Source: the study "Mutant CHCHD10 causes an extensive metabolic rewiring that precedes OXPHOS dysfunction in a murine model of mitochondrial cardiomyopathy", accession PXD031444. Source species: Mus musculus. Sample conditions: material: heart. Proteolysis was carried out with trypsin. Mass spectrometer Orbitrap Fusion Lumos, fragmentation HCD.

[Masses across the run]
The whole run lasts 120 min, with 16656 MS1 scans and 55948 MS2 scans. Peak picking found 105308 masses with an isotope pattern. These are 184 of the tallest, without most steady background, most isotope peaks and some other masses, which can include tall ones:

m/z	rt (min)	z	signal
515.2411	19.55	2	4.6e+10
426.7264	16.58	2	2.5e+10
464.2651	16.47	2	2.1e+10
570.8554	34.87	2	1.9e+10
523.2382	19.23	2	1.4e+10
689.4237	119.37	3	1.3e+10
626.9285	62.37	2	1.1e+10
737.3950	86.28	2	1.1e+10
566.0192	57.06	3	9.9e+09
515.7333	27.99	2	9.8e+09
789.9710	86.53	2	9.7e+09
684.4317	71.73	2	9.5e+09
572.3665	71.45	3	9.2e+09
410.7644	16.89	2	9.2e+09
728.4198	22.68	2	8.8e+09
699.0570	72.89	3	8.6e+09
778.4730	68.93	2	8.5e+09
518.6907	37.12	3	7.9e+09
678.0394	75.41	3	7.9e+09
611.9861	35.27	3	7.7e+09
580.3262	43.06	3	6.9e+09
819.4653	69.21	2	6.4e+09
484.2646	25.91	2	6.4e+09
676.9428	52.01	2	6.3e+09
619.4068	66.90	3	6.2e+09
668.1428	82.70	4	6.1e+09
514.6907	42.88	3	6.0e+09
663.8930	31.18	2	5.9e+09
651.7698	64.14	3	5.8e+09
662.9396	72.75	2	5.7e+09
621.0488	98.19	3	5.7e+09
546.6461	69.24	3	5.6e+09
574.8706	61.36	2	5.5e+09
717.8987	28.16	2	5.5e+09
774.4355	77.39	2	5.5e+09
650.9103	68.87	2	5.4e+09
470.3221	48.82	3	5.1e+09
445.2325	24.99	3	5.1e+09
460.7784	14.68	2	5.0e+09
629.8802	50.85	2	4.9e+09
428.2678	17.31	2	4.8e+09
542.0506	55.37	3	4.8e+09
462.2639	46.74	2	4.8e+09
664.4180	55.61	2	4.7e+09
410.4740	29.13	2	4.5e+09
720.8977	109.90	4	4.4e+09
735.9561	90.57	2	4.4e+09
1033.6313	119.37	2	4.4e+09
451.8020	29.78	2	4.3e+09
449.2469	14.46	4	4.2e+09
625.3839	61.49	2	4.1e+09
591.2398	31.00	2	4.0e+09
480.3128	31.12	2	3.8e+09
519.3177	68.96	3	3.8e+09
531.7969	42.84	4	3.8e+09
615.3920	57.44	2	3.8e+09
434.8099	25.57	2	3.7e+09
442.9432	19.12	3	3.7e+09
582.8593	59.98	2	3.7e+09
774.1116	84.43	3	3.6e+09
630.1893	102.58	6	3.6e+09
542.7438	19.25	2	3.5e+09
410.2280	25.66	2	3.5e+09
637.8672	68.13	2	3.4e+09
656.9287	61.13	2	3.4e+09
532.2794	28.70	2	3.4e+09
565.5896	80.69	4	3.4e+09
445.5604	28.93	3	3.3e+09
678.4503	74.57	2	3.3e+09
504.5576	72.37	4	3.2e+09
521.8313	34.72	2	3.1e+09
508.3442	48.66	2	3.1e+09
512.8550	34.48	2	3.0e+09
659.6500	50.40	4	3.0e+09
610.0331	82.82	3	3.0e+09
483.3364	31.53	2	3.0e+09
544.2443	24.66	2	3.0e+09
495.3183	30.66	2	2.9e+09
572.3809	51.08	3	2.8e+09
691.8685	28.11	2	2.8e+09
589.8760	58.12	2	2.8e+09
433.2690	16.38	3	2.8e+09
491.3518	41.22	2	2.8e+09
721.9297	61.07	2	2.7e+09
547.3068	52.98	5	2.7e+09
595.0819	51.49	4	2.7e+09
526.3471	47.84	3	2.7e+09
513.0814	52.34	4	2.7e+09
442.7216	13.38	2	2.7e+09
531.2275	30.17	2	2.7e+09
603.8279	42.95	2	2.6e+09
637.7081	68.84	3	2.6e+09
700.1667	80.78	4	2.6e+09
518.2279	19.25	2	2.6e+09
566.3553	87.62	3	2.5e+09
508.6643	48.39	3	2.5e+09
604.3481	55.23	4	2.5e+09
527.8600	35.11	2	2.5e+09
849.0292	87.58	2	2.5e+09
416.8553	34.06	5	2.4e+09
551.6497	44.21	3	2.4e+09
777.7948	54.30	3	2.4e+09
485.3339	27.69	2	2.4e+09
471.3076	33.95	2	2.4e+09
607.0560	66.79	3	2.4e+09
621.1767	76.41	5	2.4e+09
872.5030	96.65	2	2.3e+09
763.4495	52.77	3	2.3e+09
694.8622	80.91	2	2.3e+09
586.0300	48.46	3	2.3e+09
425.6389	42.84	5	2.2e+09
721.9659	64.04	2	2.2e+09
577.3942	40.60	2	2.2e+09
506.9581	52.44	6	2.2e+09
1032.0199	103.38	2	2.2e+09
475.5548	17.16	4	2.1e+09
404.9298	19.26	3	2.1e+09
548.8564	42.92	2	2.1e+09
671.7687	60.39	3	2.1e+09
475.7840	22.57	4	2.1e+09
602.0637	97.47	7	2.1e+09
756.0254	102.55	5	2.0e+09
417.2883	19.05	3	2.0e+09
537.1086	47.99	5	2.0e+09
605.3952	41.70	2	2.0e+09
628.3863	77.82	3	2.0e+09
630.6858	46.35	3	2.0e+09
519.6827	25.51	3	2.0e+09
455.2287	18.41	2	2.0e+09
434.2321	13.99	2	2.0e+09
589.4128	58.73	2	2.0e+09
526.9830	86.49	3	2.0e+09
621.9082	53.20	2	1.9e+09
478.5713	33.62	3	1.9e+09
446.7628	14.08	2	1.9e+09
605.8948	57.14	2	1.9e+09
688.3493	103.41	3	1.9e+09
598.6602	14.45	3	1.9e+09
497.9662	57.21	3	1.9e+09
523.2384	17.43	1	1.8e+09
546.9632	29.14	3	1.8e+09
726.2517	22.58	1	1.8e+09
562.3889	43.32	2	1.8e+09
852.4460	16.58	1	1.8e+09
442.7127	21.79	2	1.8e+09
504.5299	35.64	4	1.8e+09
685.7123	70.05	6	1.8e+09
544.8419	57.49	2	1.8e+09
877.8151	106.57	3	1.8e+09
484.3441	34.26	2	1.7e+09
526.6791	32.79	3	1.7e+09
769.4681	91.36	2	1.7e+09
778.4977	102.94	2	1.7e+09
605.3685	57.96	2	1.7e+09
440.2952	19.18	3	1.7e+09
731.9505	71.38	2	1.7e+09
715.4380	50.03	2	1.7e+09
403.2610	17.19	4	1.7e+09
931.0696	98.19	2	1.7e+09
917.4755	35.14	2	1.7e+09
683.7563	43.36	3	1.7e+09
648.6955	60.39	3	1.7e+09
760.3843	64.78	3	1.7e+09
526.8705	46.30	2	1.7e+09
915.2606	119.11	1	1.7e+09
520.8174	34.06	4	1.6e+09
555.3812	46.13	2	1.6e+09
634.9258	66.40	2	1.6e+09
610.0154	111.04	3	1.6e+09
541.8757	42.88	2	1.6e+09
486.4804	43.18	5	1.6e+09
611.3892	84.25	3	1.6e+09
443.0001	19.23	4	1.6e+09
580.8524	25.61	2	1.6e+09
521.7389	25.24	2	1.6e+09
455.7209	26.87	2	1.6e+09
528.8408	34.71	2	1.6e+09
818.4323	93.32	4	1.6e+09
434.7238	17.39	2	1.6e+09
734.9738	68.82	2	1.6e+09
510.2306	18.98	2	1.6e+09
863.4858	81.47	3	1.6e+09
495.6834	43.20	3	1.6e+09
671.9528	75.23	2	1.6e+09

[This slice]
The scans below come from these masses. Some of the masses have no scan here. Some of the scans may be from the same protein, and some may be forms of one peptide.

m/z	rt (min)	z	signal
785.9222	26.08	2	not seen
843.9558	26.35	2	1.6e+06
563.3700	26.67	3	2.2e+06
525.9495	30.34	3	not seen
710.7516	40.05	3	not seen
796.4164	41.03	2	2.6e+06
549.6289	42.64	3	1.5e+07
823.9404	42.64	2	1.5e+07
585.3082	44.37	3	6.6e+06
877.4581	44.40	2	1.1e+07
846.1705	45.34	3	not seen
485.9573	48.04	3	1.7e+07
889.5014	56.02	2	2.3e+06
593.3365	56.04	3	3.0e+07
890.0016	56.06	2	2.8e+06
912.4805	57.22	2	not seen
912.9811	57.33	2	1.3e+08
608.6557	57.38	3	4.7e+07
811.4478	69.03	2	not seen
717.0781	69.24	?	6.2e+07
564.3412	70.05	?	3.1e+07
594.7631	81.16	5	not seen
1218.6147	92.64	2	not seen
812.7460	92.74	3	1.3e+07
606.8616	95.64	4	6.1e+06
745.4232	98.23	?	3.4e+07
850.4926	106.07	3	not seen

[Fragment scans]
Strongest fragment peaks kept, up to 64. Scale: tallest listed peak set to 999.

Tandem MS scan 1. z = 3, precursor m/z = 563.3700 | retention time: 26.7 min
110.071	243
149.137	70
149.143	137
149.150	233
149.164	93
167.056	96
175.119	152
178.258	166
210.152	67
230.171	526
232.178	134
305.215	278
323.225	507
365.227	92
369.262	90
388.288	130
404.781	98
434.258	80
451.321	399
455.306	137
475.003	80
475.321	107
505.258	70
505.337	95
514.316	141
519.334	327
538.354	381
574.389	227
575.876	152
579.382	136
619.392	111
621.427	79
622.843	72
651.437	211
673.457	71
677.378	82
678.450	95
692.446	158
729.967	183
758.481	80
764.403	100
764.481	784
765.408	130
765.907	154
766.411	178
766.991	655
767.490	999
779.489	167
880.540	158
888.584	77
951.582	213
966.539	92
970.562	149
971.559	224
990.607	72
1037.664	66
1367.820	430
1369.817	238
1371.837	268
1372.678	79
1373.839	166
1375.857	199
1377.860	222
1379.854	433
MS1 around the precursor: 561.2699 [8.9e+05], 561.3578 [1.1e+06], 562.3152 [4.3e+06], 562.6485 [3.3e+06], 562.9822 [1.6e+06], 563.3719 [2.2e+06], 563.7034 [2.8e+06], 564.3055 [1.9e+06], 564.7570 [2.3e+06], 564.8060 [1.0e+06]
Best candidate: (tmtpro)-K(tmtpro)ATQISK(tmtpro)
Confidence: 99%
Protein: Nebulette (Nebl, B7ZCI2)
Assigned peaks: [(451.321, "y1"), (538.354, "y2"), (651.437, "y3"), (779.489, "y4"), (880.540, "y5"), (951.582, "y6"), (369.262, "b1(2+)"), (404.781, "b2(2+)"), (455.306, "b3(2+)"), (1037.664, "b4"), (519.334, "b4(2+)"), (575.876, "b5(2+)"), (619.392, "b6(2+)"), (305.215, "intact tag")]

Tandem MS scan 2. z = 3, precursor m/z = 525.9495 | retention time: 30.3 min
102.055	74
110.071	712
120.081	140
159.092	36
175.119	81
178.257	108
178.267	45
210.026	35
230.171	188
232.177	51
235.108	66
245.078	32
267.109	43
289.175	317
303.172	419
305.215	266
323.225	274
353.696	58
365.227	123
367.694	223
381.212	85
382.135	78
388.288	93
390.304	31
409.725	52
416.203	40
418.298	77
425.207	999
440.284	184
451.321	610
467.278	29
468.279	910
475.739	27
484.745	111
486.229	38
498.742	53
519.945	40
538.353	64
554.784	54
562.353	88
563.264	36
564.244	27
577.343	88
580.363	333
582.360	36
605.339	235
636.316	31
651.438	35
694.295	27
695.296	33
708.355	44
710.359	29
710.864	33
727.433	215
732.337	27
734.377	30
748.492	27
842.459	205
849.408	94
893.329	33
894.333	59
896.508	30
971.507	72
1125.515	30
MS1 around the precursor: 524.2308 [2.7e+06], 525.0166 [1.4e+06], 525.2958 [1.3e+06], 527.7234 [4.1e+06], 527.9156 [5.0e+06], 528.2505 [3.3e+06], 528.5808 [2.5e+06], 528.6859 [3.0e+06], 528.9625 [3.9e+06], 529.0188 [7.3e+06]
Best candidate: (tmtpro)-YHEDFEK(tmtpro)
Confidence: 99%
Protein: Nebulette (Nebl, B7ZCI2)
Assigned peaks: [(451.321, "y1"), (580.363, "y2"), (727.433, "y3"), (842.459, "y4"), (971.507, "y5"), (554.784, "y6(2+)"), (468.279, "b1"), (605.339, "b2"), (303.172, "b2(2+)"), (734.377, "b3"), (367.694, "b3(2+)"), (849.408, "b4"), (425.207, "b4(2+)"), (498.742, "b5(2+)"), (1125.515, "b6"), (563.264, "b6(2+)"), (562.353, "y2-H2O"), (416.203, "b4-H2O(2+)"), (440.284, "a1"), (577.343, "a2"), (519.945, "precursor-H2O(3+)"), (245.078, "int(ED)"), (267.109, "int(HE)"), (382.135, "int(HED)"), (102.055, "imm(E)"), (110.071, "imm(H)"), (120.081, "imm(F)"), (305.215, "intact tag")]

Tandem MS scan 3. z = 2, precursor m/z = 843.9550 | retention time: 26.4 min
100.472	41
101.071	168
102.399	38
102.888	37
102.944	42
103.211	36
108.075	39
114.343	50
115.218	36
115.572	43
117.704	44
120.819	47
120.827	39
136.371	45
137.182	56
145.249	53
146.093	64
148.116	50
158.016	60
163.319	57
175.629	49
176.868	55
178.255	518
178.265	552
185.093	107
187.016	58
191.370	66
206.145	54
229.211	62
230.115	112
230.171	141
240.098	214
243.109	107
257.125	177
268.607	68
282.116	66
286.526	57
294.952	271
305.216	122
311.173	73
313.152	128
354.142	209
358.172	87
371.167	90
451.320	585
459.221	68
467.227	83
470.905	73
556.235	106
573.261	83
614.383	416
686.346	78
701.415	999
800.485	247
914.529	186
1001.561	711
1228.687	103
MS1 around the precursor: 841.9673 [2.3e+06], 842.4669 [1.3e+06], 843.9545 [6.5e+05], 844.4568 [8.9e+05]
Best candidate: TTQQNISNVSYK(tmtpro)
Confidence: 99%
Protein: Nebulette (Nebl, B7ZCI2)
Assigned peaks: [(451.320, "y1"), (614.383, "y2"), (701.415, "y3"), (800.485, "y4"), (914.529, "y5"), (1001.561, "y6"), (1228.687, "y8"), (459.221, "b4"), (573.261, "b5"), (686.346, "b6"), (185.093, "b2-H2O"), (313.152, "b3-H2O"), (556.235, "b5-NH3"), (230.115, "int(TQ)"), (243.109, "int(QN)"), (257.125, "int(QQ)"), (358.172, "int(TQQ)"), (371.167, "int(QQN)"), (101.071, "imm(Q)"), (305.216, "intact tag")]

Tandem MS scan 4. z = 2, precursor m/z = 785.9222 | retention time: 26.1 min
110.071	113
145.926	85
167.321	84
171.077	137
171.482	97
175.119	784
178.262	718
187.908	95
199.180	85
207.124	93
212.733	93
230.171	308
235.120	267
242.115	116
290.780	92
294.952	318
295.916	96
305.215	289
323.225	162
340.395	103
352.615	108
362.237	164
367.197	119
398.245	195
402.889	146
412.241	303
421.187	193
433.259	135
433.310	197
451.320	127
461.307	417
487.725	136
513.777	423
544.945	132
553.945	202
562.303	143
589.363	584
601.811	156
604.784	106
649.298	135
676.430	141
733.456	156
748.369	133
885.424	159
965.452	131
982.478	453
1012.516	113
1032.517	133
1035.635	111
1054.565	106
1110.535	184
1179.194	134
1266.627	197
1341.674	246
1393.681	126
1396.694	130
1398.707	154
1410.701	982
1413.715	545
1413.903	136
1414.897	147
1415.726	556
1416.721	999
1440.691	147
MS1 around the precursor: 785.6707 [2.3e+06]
Best candidate: (tmtpro)-GVQPHVVEMDR
Confidence: 99%
Protein: Nebulette (Nebl, B7ZCI2)
Assigned peaks: [(175.119, "y1"), (421.187, "y3"), (649.298, "y5"), (748.369, "y6"), (885.424, "y7"), (982.478, "y8"), (1110.535, "y9"), (362.237, "b1"), (461.307, "b2"), (589.363, "b3"), (412.241, "b5(2+)"), (965.452, "y8-NH3"), (433.310, "a2"), (433.259, "int(PHVV)"), (562.303, "int(PHVVE)"), (110.071, "imm(H)"), (305.215, "intact tag")]

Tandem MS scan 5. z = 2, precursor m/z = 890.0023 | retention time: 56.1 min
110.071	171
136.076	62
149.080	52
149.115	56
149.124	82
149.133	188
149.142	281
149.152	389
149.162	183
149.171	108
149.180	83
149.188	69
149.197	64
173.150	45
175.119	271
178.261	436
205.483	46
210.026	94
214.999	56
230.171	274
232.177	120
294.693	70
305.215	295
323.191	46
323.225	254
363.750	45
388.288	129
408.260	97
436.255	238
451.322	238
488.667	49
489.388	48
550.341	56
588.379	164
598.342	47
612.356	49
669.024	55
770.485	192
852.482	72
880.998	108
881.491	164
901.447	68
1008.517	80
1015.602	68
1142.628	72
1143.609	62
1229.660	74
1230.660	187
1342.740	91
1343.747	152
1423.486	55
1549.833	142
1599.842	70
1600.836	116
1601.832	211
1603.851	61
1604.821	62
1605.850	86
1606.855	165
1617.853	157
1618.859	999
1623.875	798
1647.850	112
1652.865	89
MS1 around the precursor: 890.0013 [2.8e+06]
Best candidate: (tmtpro)-MLSGWEYK(tmtpro)R via the M+1 peak
Confidence: 75%
Protein: Nebulette (Nebl, B7ZCI2), if the peptide is right
Assigned peaks: [(175.119, "y1"), (770.485, "y3"), (1142.628, "y6"), (1229.660, "y7"), (1342.740, "y8"), (436.255, "b1"), (1008.517, "b6"), (408.260, "a1"), (136.076, "imm(Y)"), (305.215, "intact tag"), (1230.660, "y7 isotope"), (1343.747, "y8 isotope")]

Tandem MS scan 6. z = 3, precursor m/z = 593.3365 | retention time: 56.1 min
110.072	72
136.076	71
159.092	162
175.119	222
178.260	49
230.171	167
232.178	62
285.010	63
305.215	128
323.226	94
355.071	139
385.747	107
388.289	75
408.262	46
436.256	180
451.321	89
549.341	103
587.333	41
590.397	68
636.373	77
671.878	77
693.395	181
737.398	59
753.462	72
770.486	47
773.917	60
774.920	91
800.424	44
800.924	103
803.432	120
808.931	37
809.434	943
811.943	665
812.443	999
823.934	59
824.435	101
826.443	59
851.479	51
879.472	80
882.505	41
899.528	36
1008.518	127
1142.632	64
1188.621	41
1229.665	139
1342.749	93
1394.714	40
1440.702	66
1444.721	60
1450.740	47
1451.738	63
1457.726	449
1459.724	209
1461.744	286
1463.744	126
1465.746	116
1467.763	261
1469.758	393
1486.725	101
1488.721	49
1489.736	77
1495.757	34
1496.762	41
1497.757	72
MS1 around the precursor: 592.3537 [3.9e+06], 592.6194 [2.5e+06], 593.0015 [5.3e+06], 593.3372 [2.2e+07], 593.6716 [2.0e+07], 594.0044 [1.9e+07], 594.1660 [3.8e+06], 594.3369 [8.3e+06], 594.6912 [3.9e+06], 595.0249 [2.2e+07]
Best candidate: (tmtpro)-MLSGWEYK(tmtpro)R
Confidence: 99%
Protein: Nebulette (Nebl, B7ZCI2)
Assigned peaks: [(175.119, "y1"), (770.486, "y3"), (385.747, "y3(2+)"), (899.528, "y4"), (1142.632, "y6"), (1229.665, "y7"), (1342.749, "y8"), (671.878, "y8(2+)"), (436.256, "b1"), (549.341, "b2"), (636.373, "b3"), (693.395, "b4"), (879.472, "b5"), (1008.518, "b6"), (590.397, "y2-NH3"), (753.462, "y3-NH3"), (882.505, "y4-NH3"), (408.262, "a1"), (851.479, "a5"), (587.333, "precursor-H2O(3+)"), (136.076, "imm(Y)"), (159.092, "imm(W)"), (305.215, "intact tag")]

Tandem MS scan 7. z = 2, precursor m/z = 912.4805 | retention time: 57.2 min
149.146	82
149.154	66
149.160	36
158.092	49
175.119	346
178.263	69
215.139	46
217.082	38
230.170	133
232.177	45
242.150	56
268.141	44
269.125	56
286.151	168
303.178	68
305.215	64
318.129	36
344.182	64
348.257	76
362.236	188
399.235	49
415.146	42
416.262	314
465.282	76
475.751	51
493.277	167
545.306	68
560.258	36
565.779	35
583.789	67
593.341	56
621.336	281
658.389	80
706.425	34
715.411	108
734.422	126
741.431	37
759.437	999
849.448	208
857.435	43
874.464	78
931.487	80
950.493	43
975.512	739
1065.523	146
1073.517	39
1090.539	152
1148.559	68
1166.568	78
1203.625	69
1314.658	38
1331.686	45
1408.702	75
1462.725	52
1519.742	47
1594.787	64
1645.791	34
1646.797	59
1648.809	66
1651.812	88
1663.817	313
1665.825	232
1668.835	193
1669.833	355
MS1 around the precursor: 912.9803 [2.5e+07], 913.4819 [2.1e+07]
Best candidate: (tmtpro)-GMQIDTDTLEIQR
Confidence: 99%
Protein: Nebulette (Nebl, B7ZCI2)
Assigned peaks: [(175.119, "y1"), (303.178, "y2"), (416.262, "y3"), (545.306, "y4"), (658.389, "y5"), (759.437, "y6"), (874.464, "y7"), (975.512, "y8"), (1090.539, "y9"), (1203.625, "y10"), (1331.686, "y11"), (1462.725, "y12"), (362.236, "b1"), (493.277, "b2"), (621.336, "b3"), (734.422, "b4"), (849.448, "b5"), (950.493, "b6"), (1065.523, "b7"), (1166.568, "b8"), (1408.702, "b10"), (158.092, "y1-NH3"), (286.151, "y2-NH3"), (399.235, "y3-NH3"), (741.431, "y6-H2O"), (857.435, "y7-NH3"), (1073.517, "y9-NH3"), (1314.658, "y11-NH3"), (1148.559, "b8-H2O"), (465.282, "a2"), (593.341, "a3"), (706.425, "a4"), (215.139, "int(TL)"), (217.082, "int(DT)"), (242.150, "int(QI)"), (318.129, "int(TDT)"), (344.182, "int(TLE)"), (305.215, "intact tag")]

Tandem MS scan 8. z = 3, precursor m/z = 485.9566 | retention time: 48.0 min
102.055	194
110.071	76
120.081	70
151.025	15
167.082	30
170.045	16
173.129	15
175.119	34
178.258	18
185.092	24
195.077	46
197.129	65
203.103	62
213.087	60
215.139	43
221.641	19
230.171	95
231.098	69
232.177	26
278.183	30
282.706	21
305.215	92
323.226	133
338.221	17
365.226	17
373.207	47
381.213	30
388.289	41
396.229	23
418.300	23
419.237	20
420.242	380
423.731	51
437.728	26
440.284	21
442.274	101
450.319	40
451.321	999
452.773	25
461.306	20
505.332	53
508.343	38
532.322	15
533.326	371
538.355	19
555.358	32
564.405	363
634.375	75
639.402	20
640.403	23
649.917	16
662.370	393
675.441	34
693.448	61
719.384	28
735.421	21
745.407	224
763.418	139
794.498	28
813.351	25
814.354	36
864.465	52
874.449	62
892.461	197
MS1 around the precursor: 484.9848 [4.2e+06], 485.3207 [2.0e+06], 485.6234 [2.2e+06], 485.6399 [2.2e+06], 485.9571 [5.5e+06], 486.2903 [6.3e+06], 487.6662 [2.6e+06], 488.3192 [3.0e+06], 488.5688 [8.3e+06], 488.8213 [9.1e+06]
Best candidate: (tmtpro)-DLETEIK(tmtpro)
Confidence: 99%
Protein: Nebulette (Nebl, B7ZCI2)
Assigned peaks: [(451.321, "y1"), (564.405, "y2"), (282.706, "y2(2+)"), (693.448, "y3"), (794.498, "y4"), (420.242, "b1"), (533.326, "b2"), (662.370, "b3"), (763.418, "b4"), (892.461, "b5"), (675.441, "y3-H2O"), (338.221, "y3-H2O(2+)"), (745.407, "b4-H2O"), (874.449, "b5-H2O"), (505.332, "a2"), (634.375, "a3"), (735.421, "a4"), (864.465, "a5"), (203.103, "int(ET-CO)"), (213.087, "int(ET-H2O)"), (231.098, "int(ET)"), (102.055, "imm(E)"), (305.215, "intact tag")]

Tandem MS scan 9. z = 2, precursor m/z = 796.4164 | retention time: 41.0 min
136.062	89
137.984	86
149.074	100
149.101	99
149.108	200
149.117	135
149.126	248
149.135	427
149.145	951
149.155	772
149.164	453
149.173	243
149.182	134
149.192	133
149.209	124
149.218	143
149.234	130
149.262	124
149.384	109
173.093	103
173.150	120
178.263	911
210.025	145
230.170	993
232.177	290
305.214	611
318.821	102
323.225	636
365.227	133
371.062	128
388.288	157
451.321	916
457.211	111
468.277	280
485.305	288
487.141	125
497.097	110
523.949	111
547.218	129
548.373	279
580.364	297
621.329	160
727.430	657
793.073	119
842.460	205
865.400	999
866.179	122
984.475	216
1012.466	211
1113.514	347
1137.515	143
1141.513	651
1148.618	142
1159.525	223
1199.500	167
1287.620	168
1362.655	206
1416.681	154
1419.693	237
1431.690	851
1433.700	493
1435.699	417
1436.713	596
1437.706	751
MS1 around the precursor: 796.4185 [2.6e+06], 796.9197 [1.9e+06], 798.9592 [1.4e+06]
Relative to scan 2, this peptide measures about 15.99 Da heavier. Shared peaks include that scan's b1, y1, y2, y3 and y4. Moved by the same mass: that scan's b2 to 621.329, b4 to 865.400, b6 to 1141.513.
Best candidate: (tmtpro)-YH(ox)EDFEK(tmtpro)
Confidence: 90%
Protein: Nebulette (Nebl, B7ZCI2)
Assigned peaks: [(451.321, "y1"), (580.364, "y2"), (727.430, "y3"), (842.460, "y4"), (468.277, "b1"), (621.329, "b2"), (865.400, "b4"), (1012.466, "b5"), (1141.513, "b6"), (984.475, "a5"), (1113.514, "a6"), (305.214, "intact tag")]

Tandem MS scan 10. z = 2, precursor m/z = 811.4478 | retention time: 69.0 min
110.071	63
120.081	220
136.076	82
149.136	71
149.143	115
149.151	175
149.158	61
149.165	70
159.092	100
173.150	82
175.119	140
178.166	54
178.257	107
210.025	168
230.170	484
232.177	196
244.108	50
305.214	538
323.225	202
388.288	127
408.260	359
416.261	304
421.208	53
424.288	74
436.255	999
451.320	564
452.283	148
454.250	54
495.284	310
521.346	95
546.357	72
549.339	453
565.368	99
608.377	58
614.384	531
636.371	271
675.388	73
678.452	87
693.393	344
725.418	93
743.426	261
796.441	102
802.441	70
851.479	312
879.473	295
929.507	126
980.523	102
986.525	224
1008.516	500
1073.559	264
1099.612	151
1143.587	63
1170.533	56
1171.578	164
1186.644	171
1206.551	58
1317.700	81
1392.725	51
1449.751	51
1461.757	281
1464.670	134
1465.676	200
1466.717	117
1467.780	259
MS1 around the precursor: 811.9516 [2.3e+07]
Against scan 6, the neutral mass is about 156.11 Da lighter. Shared peaks include that scan's b1, b2, b3, b4, b5 and b6. Moved by the same mass: scan 6's y3 to 614.384 (y2 here), y4 to 743.426 (y3 here), y6 to 986.525 (y5 here), y7 to 1073.559 (y6 here), y8 to 1186.644 (y7 here).
Best candidate: (tmtpro)-MLSGWEYK(tmtpro)
Confidence: 99%
Protein: Nebulette (Nebl, B7ZCI2)
Assigned peaks: [(451.320, "y1"), (614.384, "y2"), (743.426, "y3"), (929.507, "y4"), (986.525, "y5"), (1073.559, "y6"), (1186.644, "y7"), (436.255, "b1"), (549.339, "b2"), (636.371, "b3"), (693.393, "b4"), (879.473, "b5"), (1008.516, "b6"), (1171.578, "b7"), (725.418, "y3-H2O"), (675.388, "b4-H2O"), (408.260, "a1"), (521.346, "a2"), (608.377, "a3"), (851.479, "a5"), (980.523, "a6"), (1143.587, "a7"), (802.441, "precursor-H2O(2+)"), (244.108, "int(GW)"), (136.076, "imm(Y)"), (159.092, "imm(W)"), (305.214, "intact tag")]

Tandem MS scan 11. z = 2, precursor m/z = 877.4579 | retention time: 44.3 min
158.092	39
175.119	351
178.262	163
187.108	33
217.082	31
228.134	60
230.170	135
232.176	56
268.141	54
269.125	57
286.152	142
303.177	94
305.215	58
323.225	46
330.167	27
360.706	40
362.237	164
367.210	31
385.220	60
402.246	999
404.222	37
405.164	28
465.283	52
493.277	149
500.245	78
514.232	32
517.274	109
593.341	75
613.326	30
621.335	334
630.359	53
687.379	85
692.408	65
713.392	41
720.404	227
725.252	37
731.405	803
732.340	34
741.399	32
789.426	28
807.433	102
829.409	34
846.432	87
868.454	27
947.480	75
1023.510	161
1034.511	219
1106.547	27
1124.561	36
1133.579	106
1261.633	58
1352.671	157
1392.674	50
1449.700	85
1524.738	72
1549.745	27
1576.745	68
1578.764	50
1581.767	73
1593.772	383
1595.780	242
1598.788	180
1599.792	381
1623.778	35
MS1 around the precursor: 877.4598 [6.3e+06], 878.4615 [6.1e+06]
Best candidate: (tmtpro)-GMQVSTDTLDVQR
Confidence: 99%
Protein: Nebulette (Nebl, B7ZCI2)
Assigned peaks: [(175.119, "y1"), (303.177, "y2"), (402.246, "y3"), (517.274, "y4"), (630.359, "y5"), (731.405, "y6"), (846.432, "y7"), (947.480, "y8"), (1034.511, "y9"), (1133.579, "y10"), (1261.633, "y11"), (1392.674, "y12"), (362.237, "b1"), (493.277, "b2"), (621.335, "b3"), (720.404, "b4"), (807.433, "b5"), (1023.510, "b7"), (1124.561, "b8"), (1352.671, "b10"), (158.092, "y1-NH3"), (286.152, "y2-NH3"), (385.220, "y3-NH3"), (500.245, "y4-NH3"), (613.326, "y5-NH3"), (713.392, "y6-H2O"), (829.409, "y7-NH3"), (789.426, "b5-H2O"), (1106.547, "b8-H2O"), (465.283, "a2"), (593.341, "a3"), (692.408, "a4"), (868.454, "precursor-H2O(2+)"), (187.108, "int(VS)"), (217.082, "int(TD)"), (228.134, "int(QV)"), (330.167, "int(DTL)"), (405.164, "int(STDT)"), (305.215, "intact tag")]

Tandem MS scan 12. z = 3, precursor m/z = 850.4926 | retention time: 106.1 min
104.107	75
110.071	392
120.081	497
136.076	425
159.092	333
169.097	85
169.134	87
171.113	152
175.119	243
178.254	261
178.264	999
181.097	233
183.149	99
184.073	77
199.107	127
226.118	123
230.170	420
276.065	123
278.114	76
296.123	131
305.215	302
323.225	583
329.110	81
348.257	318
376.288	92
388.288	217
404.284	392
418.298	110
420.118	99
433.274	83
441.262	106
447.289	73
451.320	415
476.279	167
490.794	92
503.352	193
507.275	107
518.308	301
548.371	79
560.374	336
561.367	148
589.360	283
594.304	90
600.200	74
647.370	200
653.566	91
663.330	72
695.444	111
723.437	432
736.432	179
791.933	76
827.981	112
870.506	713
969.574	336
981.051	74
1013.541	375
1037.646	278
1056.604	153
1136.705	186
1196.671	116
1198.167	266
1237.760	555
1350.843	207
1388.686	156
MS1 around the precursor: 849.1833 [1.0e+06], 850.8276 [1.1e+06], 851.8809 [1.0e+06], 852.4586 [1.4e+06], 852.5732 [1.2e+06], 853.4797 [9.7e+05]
Best candidate: (tmtpro)-GNIFNYWITVSK(tmtpro)PVFR
Confidence: 99%
Protein: Transmembrane protein 126A (Tmem126a, Q9D8Y1)
Assigned peaks: [(175.119, "y1"), (518.308, "y4"), (1037.646, "y6"), (1136.705, "y7"), (1237.760, "y8"), (1350.843, "y9"), (981.051, "y13(2+)"), (476.279, "b2"), (589.360, "b3"), (736.432, "b4"), (1013.541, "b6"), (1056.604, "b13-NH3(2+)"), (561.367, "a3"), (120.081, "imm(F)"), (136.076, "imm(Y)"), (159.092, "imm(W)"), (305.215, "intact tag")]

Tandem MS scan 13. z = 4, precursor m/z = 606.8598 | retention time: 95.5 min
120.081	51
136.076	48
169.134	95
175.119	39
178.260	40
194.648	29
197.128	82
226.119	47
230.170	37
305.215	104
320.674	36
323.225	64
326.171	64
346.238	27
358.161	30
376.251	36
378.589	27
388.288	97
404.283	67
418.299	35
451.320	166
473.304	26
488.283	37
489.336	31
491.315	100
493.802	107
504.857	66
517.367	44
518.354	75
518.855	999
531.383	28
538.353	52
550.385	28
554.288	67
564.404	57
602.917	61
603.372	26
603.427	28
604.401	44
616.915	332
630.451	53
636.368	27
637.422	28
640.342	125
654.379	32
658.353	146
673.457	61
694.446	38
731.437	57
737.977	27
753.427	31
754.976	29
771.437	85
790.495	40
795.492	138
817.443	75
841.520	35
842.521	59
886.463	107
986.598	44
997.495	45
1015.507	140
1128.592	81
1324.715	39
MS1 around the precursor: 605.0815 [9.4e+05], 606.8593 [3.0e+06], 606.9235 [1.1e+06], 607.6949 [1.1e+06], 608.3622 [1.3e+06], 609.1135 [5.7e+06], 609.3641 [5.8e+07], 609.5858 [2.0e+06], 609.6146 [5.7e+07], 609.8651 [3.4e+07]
Best candidate: (tmtpro)-VSLK(tmtpro)PVIEDLSM(ox)ELAR
Confidence: 99%
Protein: Nebulette (Nebl, B7ZCI2)
Assigned peaks: [(175.119, "y1"), (488.283, "y4"), (404.283, "b1"), (491.315, "b2"), (604.401, "b3"), (518.855, "b4(2+)"), (616.915, "b6(2+)"), (673.457, "b7(2+)"), (737.977, "b8(2+)"), (795.492, "b9(2+)"), (658.353, "y6-CH4SO"), (771.437, "y7-CH4SO"), (886.463, "y8-CH4SO"), (1015.507, "y9-CH4SO"), (1128.592, "y10-CH4SO"), (1324.715, "y12-CH4SO"), (473.304, "b2-H2O"), (358.161, "int(IED)"), (305.215, "intact tag")]

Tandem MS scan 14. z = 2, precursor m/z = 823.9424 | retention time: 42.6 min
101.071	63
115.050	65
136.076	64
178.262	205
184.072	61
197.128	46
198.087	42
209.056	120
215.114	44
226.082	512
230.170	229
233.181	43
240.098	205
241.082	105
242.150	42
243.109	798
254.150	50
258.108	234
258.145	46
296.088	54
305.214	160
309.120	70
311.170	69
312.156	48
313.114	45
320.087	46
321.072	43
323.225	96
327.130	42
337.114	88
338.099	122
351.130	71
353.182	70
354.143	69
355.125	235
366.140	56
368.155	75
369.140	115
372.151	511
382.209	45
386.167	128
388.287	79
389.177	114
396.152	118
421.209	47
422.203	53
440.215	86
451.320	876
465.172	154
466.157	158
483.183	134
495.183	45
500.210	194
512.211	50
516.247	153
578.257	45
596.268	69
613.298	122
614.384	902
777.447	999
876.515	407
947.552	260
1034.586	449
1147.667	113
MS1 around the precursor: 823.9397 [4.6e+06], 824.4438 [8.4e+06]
Best candidate: NQEQLSAVYYK(tmtpro)
Confidence: 99%
Protein: a variant or close relative of Nebulette (Nebl, B7ZCI2)
Assigned peaks: [(451.320, "y1"), (614.384, "y2"), (777.447, "y3"), (876.515, "y4"), (947.552, "y5"), (1034.586, "y6"), (1147.667, "y7"), (243.109, "b2"), (372.151, "b3"), (500.210, "b4"), (613.298, "b5"), (226.082, "b2-NH3"), (354.143, "b3-H2O"), (355.125, "b3-NH3"), (483.183, "b4-NH3"), (596.268, "b5-NH3"), (215.114, "a2"), (240.098, "int(QE-H2O)"), (242.150, "int(QL)"), (258.108, "int(QE)"), (258.145, "int(SAV)"), (368.155, "int(QEQ-H2O)"), (386.167, "int(QEQ)"), (421.209, "int(SAVY)"), (101.071, "imm(Q)"), (136.076, "imm(Y)"), (305.214, "intact tag")]

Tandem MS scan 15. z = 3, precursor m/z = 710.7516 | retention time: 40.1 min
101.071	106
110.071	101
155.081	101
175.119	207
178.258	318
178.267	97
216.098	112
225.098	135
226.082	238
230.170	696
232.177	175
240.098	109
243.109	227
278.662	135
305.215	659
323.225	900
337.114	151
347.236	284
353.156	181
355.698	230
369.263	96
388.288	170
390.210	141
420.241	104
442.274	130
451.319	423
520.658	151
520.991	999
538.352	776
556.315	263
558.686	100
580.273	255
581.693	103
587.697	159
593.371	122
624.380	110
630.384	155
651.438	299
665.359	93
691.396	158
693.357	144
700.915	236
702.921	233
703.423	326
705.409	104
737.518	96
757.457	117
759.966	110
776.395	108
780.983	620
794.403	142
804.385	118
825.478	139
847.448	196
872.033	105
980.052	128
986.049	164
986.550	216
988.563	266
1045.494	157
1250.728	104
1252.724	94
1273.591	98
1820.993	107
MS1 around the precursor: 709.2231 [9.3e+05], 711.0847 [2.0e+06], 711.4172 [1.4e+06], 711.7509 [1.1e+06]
Best candidate: unknown

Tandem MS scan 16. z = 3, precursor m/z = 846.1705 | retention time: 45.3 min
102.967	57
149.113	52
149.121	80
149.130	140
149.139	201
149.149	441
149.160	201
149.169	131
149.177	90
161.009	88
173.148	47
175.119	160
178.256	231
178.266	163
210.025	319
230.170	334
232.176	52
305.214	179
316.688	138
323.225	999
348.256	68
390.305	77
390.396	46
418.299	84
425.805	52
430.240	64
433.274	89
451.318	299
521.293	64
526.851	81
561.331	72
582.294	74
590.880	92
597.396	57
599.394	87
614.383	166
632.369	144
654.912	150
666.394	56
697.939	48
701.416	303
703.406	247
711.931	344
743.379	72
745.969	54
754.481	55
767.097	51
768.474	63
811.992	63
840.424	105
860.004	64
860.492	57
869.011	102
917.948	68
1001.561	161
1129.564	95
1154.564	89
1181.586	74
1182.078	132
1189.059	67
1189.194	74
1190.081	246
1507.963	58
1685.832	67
Against scan 3, the neutral mass is about 849.59 Da heavier. Recurring here: that scan's y1, y2, y3 and y6.
Best candidate: (tmtpro)-IK(tmtpro)TTQQNISNVSYK(tmtpro)
Confidence: 99%
Protein: Nebulette (Nebl, B7ZCI2)
Assigned peaks: [(451.318, "y1"), (614.383, "y2"), (701.416, "y3"), (1001.561, "y6"), (418.299, "b1"), (425.805, "b2(2+)"), (526.851, "b4(2+)"), (590.880, "b5(2+)"), (654.912, "b6(2+)"), (711.931, "b7(2+)"), (768.474, "b8(2+)"), (811.992, "b9(2+)"), (869.011, "b10(2+)"), (860.004, "b10-H2O(2+)"), (860.492, "b10-NH3(2+)"), (390.305, "a1"), (305.214, "intact tag")]

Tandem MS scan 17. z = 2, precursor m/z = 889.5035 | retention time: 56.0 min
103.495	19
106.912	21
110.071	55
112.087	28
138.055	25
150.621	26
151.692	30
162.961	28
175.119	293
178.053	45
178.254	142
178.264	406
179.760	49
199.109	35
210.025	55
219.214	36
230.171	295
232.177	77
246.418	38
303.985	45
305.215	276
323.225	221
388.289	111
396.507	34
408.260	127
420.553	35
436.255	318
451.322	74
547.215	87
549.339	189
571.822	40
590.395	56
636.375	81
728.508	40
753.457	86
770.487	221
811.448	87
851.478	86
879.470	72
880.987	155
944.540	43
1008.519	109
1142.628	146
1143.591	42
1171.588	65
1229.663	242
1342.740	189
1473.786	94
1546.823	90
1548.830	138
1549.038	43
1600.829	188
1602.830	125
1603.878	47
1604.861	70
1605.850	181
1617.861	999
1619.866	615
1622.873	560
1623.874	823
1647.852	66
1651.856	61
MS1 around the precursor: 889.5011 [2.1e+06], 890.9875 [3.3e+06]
The same neutral mass as scan 6, in a different charge state and at about the same time. Recurring here: scan 6's b3, b5, b6, y1, y3, y6, y7 and y8.
Best candidate: (tmtpro)-MLSGWEYK(tmtpro)R
Confidence: 99%
Protein: Nebulette (Nebl, B7ZCI2)
Assigned peaks: [(175.119, "y1"), (770.487, "y3"), (1142.628, "y6"), (571.822, "y6(2+)"), (1229.663, "y7"), (1342.740, "y8"), (436.255, "b1"), (549.339, "b2"), (636.375, "b3"), (879.470, "b5"), (1008.519, "b6"), (1171.588, "b7"), (1603.878, "b8"), (590.395, "y2-NH3"), (753.457, "y3-NH3"), (408.260, "a1"), (851.478, "a5"), (1143.591, "a7"), (880.987, "precursor-NH3(2+)"), (112.087, "imm(R-NH3)"), (305.215, "intact tag")]

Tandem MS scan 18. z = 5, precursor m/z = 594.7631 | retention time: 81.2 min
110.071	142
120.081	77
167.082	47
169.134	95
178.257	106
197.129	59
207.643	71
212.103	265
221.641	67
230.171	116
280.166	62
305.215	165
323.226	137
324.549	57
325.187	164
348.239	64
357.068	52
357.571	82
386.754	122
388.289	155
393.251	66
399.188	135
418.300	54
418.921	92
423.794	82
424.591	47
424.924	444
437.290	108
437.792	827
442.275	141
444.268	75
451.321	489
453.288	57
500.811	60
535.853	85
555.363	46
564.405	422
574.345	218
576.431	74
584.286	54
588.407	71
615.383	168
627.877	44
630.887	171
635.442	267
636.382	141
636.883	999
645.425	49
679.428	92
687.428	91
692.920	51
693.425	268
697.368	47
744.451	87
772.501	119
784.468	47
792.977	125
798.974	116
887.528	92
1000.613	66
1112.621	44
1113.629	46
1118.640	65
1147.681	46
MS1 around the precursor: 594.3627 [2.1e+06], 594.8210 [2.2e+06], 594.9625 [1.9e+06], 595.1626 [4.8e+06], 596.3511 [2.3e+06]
Best candidate: (tmtpro)-HK(tmtpro)PVSDLPNLLFLDHALK(tmtpro)
Confidence: 99%
Protein: Nebulette (Nebl, B7ZCI2)
Assigned peaks: [(451.321, "y1"), (564.405, "y2"), (635.442, "y3"), (772.501, "y4"), (386.754, "y4(2+)"), (887.528, "y5"), (444.268, "y5(2+)"), (1000.613, "y6"), (500.811, "y6(2+)"), (1147.681, "y7"), (574.345, "y7(2+)"), (630.887, "y8(2+)"), (687.428, "y9(2+)"), (744.451, "y10(2+)"), (792.977, "y11(2+)"), (442.275, "b1"), (221.641, "b1(2+)"), (437.792, "b2(2+)"), (324.549, "b3(3+)"), (535.853, "b4(2+)"), (357.571, "b4(3+)"), (636.883, "b6(2+)"), (424.924, "b6(3+)"), (693.425, "b7(2+)"), (798.974, "b9(2+)"), (784.468, "y11-NH3(2+)"), (627.877, "b6-H2O(2+)"), (169.134, "int(PV-CO)"), (197.129, "int(PV)"), (212.103, "int(PN)"), (325.187, "int(LPN)"), (399.188, "int(PVSD)"), (110.071, "imm(H)"), (120.081, "imm(F)"), (305.215, "intact tag")]

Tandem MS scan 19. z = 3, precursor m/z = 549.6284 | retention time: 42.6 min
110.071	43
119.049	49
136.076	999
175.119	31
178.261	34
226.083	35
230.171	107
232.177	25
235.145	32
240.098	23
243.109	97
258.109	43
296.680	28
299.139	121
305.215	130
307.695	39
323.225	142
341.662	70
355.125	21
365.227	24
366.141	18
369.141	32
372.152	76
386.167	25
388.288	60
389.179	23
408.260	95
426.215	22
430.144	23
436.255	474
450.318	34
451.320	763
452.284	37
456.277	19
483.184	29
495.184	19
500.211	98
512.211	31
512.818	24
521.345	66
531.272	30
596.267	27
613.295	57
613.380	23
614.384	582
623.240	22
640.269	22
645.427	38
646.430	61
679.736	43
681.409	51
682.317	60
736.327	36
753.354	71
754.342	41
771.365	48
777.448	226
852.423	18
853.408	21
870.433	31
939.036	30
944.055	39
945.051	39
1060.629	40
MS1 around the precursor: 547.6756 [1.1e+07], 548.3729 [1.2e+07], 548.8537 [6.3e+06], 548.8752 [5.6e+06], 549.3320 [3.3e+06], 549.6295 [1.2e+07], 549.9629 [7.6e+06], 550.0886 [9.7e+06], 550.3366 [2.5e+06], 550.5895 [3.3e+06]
The same neutral mass as scan 14, at another charge and at about the same time. Recurring here: scan 14's b2, b3, b4, b5, y1, y2 and y3.
Best candidate: NQEQLSAVYYK(tmtpro)
Confidence: 99%
Protein: a variant or close relative of Nebulette (Nebl, B7ZCI2)
Assigned peaks: [(451.320, "y1"), (614.384, "y2"), (307.695, "y2(2+)"), (777.448, "y3"), (243.109, "b2"), (372.152, "b3"), (500.211, "b4"), (613.295, "b5"), (771.365, "b7"), (870.433, "b8"), (226.083, "b2-NH3"), (355.125, "b3-NH3"), (483.184, "b4-NH3"), (596.267, "b5-NH3"), (682.317, "b6-H2O"), (753.354, "b7-H2O"), (754.342, "b7-NH3"), (852.423, "b8-H2O"), (853.408, "b8-NH3"), (240.098, "int(QE-H2O)"), (258.109, "int(QE)"), (386.167, "int(QEQ)"), (136.076, "imm(Y)"), (305.215, "intact tag")]

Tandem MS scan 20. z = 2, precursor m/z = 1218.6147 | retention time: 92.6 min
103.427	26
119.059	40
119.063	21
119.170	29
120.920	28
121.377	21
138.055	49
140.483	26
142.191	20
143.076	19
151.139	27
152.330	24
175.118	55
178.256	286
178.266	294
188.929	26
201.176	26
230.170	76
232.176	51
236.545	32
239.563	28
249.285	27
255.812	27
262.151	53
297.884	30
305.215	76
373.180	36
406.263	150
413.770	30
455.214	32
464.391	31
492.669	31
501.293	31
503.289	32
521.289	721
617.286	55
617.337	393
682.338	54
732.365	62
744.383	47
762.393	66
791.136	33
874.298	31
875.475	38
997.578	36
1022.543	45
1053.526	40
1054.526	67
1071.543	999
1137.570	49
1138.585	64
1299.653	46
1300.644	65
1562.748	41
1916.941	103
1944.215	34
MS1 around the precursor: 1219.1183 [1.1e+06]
Best candidate: (tmtpro)-TDPGSIFDIDPLEDNIQSR
Confidence: 99%
Protein: Nebulette (Nebl, B7ZCI2)
Assigned peaks: [(175.118, "y1"), (262.151, "y2"), (503.289, "y4"), (617.337, "y5"), (732.365, "y6"), (1071.543, "y9"), (1299.653, "y11"), (406.263, "b1"), (521.289, "b2"), (762.393, "b5"), (875.475, "b6"), (1022.543, "b7"), (1137.570, "b8"), (373.180, "y3-NH3"), (1053.526, "y9-H2O"), (1054.526, "y9-NH3"), (744.383, "b5-H2O"), (455.214, "int(DPLE)"), (682.338, "int(PLEDNI)"), (305.215, "intact tag")]

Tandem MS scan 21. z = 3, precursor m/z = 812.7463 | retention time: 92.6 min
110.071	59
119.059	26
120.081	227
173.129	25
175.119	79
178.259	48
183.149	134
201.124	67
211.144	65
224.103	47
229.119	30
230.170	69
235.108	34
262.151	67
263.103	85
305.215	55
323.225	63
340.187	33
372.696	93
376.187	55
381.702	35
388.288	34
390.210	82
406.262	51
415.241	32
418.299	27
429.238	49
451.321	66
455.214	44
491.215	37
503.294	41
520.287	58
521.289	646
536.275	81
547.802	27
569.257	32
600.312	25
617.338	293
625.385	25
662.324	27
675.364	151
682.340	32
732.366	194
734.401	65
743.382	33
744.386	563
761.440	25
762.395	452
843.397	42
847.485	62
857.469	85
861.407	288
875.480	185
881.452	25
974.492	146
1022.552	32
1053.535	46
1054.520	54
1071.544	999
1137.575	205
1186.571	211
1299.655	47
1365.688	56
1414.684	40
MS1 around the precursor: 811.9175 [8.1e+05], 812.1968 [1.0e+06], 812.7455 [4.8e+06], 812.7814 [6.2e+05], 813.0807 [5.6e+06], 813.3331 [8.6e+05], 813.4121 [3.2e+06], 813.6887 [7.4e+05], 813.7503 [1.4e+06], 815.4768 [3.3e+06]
The same neutral mass as scan 20, in a different charge state and at about the same time. Shared peaks include scan 20's b8, y1, y2, y4, y5, y6, y9 and y11.
Best candidate: (tmtpro)-TDPGSIFDIDPLEDNIQSR
Confidence: 99%
Protein: Nebulette (Nebl, B7ZCI2)
Assigned peaks: [(175.119, "y1"), (262.151, "y2"), (390.210, "y3"), (503.294, "y4"), (617.338, "y5"), (732.366, "y6"), (861.407, "y7"), (974.492, "y8"), (1071.544, "y9"), (536.275, "y9(2+)"), (1186.571, "y10"), (1299.655, "y11"), (1414.684, "y12"), (406.262, "b1"), (521.289, "b2"), (675.364, "b4"), (762.395, "b5"), (875.480, "b6"), (1022.552, "b7"), (1137.575, "b8"), (1365.688, "b10"), (600.312, "y5-NH3"), (843.397, "y7-H2O"), (1053.535, "y9-H2O"), (1054.520, "y9-NH3"), (744.386, "b5-H2O"), (857.469, "b6-H2O"), (734.401, "a5"), (847.485, "a6"), (173.129, "int(SI-CO)"), (183.149, "int(PL-CO)"), (201.124, "int(SI)"), (211.144, "int(PL)"), (229.119, "int(DI)"), (235.108, "int(FD-CO)"), (263.103, "int(FD)"), (340.187, "int(PLE)"), (376.187, "int(IFD)"), (455.214, "int(DPLE)"), (491.215, "int(FDID)"), (569.257, "int(PLEDN)"), (682.340, "int(PLEDNI)"), (120.081, "imm(F)"), (305.215, "intact tag")]

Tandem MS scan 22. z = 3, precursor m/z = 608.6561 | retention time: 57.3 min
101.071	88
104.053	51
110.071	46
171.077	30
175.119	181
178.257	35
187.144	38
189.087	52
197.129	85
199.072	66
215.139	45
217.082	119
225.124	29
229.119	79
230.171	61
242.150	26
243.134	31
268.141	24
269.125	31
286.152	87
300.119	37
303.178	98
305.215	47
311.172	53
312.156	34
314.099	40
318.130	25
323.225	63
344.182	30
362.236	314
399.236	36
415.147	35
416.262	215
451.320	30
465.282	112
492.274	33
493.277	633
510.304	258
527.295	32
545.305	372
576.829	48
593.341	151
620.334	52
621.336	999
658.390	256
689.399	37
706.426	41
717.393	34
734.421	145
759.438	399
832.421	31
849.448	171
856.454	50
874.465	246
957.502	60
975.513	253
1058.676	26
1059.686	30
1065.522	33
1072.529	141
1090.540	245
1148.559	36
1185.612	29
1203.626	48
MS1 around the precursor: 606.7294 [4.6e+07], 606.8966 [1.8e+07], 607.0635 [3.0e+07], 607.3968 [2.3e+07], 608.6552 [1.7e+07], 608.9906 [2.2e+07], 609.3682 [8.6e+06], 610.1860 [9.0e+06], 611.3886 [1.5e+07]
Same neutral mass as scan 7, at another charge and at about the same time. The peaks in common include scan 7's y3, y4, y5, y6, y7, y8, y9 and y10.
Best candidate: (tmtpro)-GMQIDTDTLEIQR
Confidence: 99%
Protein: Nebulette (Nebl, B7ZCI2)
Assigned peaks: [(175.119, "y1"), (303.178, "y2"), (416.262, "y3"), (545.305, "y4"), (658.390, "y5"), (759.438, "y6"), (874.465, "y7"), (975.513, "y8"), (1090.540, "y9"), (1203.626, "y10"), (362.236, "b1"), (493.277, "b2"), (621.336, "b3"), (734.421, "b4"), (849.448, "b5"), (1065.522, "b7"), (286.152, "y2-NH3"), (399.236, "y3-NH3"), (527.295, "y4-H2O"), (856.454, "y7-H2O"), (957.502, "y8-H2O"), (1072.529, "y9-H2O"), (1185.612, "y10-H2O"), (717.393, "b4-NH3"), (832.421, "b5-NH3"), (1148.559, "b8-H2O"), (465.282, "a2"), (593.341, "a3"), (706.426, "a4"), (187.144, "int(TL-CO)"), (189.087, "int(DT-CO)"), (197.129, "int(TL-H2O)"), (199.072, "int(DT-H2O)"), (215.139, "int(TL)"), (217.082, "int(DT)"), (225.124, "int(LE-H2O)"), (229.119, "int(ID)"), (242.150, "int(QI)"), (243.134, "int(LE)"), (300.119, "int(TDT-H2O)"), (318.130, "int(TDT)"), (344.182, "int(TLE)"), (101.071, "imm(Q)"), (104.053, "imm(M)"), (305.215, "intact tag")]

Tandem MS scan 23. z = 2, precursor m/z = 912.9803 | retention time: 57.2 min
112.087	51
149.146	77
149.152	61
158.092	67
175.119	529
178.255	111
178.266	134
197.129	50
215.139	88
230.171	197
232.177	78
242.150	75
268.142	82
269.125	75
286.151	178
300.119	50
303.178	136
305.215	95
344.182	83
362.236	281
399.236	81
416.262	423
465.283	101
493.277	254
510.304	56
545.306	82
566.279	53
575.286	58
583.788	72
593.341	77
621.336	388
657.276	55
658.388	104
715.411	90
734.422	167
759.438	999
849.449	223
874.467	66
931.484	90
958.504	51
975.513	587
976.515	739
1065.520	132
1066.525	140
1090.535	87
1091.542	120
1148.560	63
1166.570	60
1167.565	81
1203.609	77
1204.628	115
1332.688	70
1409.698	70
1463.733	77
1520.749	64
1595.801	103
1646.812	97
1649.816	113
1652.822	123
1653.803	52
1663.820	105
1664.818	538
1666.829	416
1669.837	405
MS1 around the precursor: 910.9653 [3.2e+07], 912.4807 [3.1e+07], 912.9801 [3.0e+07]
Best candidate: (tmtpro)-GMQIDTDTLEIQR via the M+1 peak
Confidence: 99%
Protein: Nebulette (Nebl, B7ZCI2)
Assigned peaks: [(175.119, "y1"), (303.178, "y2"), (416.262, "y3"), (545.306, "y4"), (658.388, "y5"), (759.438, "y6"), (874.467, "y7"), (975.513, "y8"), (1090.535, "y9"), (362.236, "b1"), (493.277, "b2"), (621.336, "b3"), (734.422, "b4"), (849.449, "b5"), (1065.520, "b7"), (1166.570, "b8"), (158.092, "y1-NH3"), (286.151, "y2-NH3"), (399.236, "y3-NH3"), (1148.560, "b8-H2O"), (465.283, "a2"), (593.341, "a3"), (197.129, "int(TL-H2O)"), (215.139, "int(TL)"), (242.150, "int(QI)"), (344.182, "int(TLE)"), (112.087, "imm(R-NH3)"), (305.215, "intact tag"), (976.515, "y8 isotope"), (1066.525, "b7 isotope"), (1091.542, "y9 isotope"), (1167.565, "b8 isotope")]

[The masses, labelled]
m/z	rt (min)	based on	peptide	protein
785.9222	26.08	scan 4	(tmtpro)-GVQPHVVEMDR	Nebl
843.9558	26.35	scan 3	TTQQNISNVSYK(tmtpro)	Nebl
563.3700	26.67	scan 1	(tmtpro)-K(tmtpro)ATQISK(tmtpro)	Nebl
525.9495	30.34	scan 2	(tmtpro)-YHEDFEK(tmtpro)	Nebl
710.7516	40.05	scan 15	unknown	-
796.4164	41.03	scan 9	(tmtpro)-YH(ox)EDFEK(tmtpro)	Nebl
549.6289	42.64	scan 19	NQEQLSAVYYK(tmtpro)	a variant or close relative of Nebl
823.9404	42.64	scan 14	NQEQLSAVYYK(tmtpro)	a variant or close relative of Nebl
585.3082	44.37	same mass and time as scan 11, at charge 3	(tmtpro)-GMQVSTDTLDVQR	Nebl
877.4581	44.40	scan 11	(tmtpro)-GMQVSTDTLDVQR	Nebl
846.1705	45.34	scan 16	(tmtpro)-IK(tmtpro)TTQQNISNVSYK(tmtpro)	Nebl
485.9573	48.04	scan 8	(tmtpro)-DLETEIK(tmtpro)	Nebl
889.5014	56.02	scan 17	(tmtpro)-MLSGWEYK(tmtpro)R	Nebl
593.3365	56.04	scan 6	(tmtpro)-MLSGWEYK(tmtpro)R	Nebl
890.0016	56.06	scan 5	(tmtpro)-MLSGWEYK(tmtpro)R via the M+1 peak (uncertain)	Nebl, if the peptide is right
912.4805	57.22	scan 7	(tmtpro)-GMQIDTDTLEIQR	Nebl
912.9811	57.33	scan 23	(tmtpro)-GMQIDTDTLEIQR via the M+1 peak	Nebl
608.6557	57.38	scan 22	(tmtpro)-GMQIDTDTLEIQR	Nebl
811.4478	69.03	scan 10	(tmtpro)-MLSGWEYK(tmtpro)	Nebl
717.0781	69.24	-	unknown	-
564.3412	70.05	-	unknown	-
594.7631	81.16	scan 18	(tmtpro)-HK(tmtpro)PVSDLPNLLFLDHALK(tmtpro)	Nebl
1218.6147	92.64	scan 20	(tmtpro)-TDPGSIFDIDPLEDNIQSR	Nebl
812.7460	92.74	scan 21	(tmtpro)-TDPGSIFDIDPLEDNIQSR	Nebl
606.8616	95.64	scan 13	(tmtpro)-VSLK(tmtpro)PVIEDLSM(ox)ELAR	Nebl
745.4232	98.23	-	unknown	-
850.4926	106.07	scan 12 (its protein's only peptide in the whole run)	(tmtpro)-GNIFNYWITVSK(tmtpro)PVFR	Tmem126a (rests on one peptide)

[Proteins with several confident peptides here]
- Scans 1, 2, 3, 4, 6, 7, 8, 9, 10, 11, 13, 14, 16, 17, 18, 19, 20, 21, 22 and 23: 14 peptides of Nebulette (Nebl, B7ZCI2) or of its close relatives. Scan 5 may belong here too.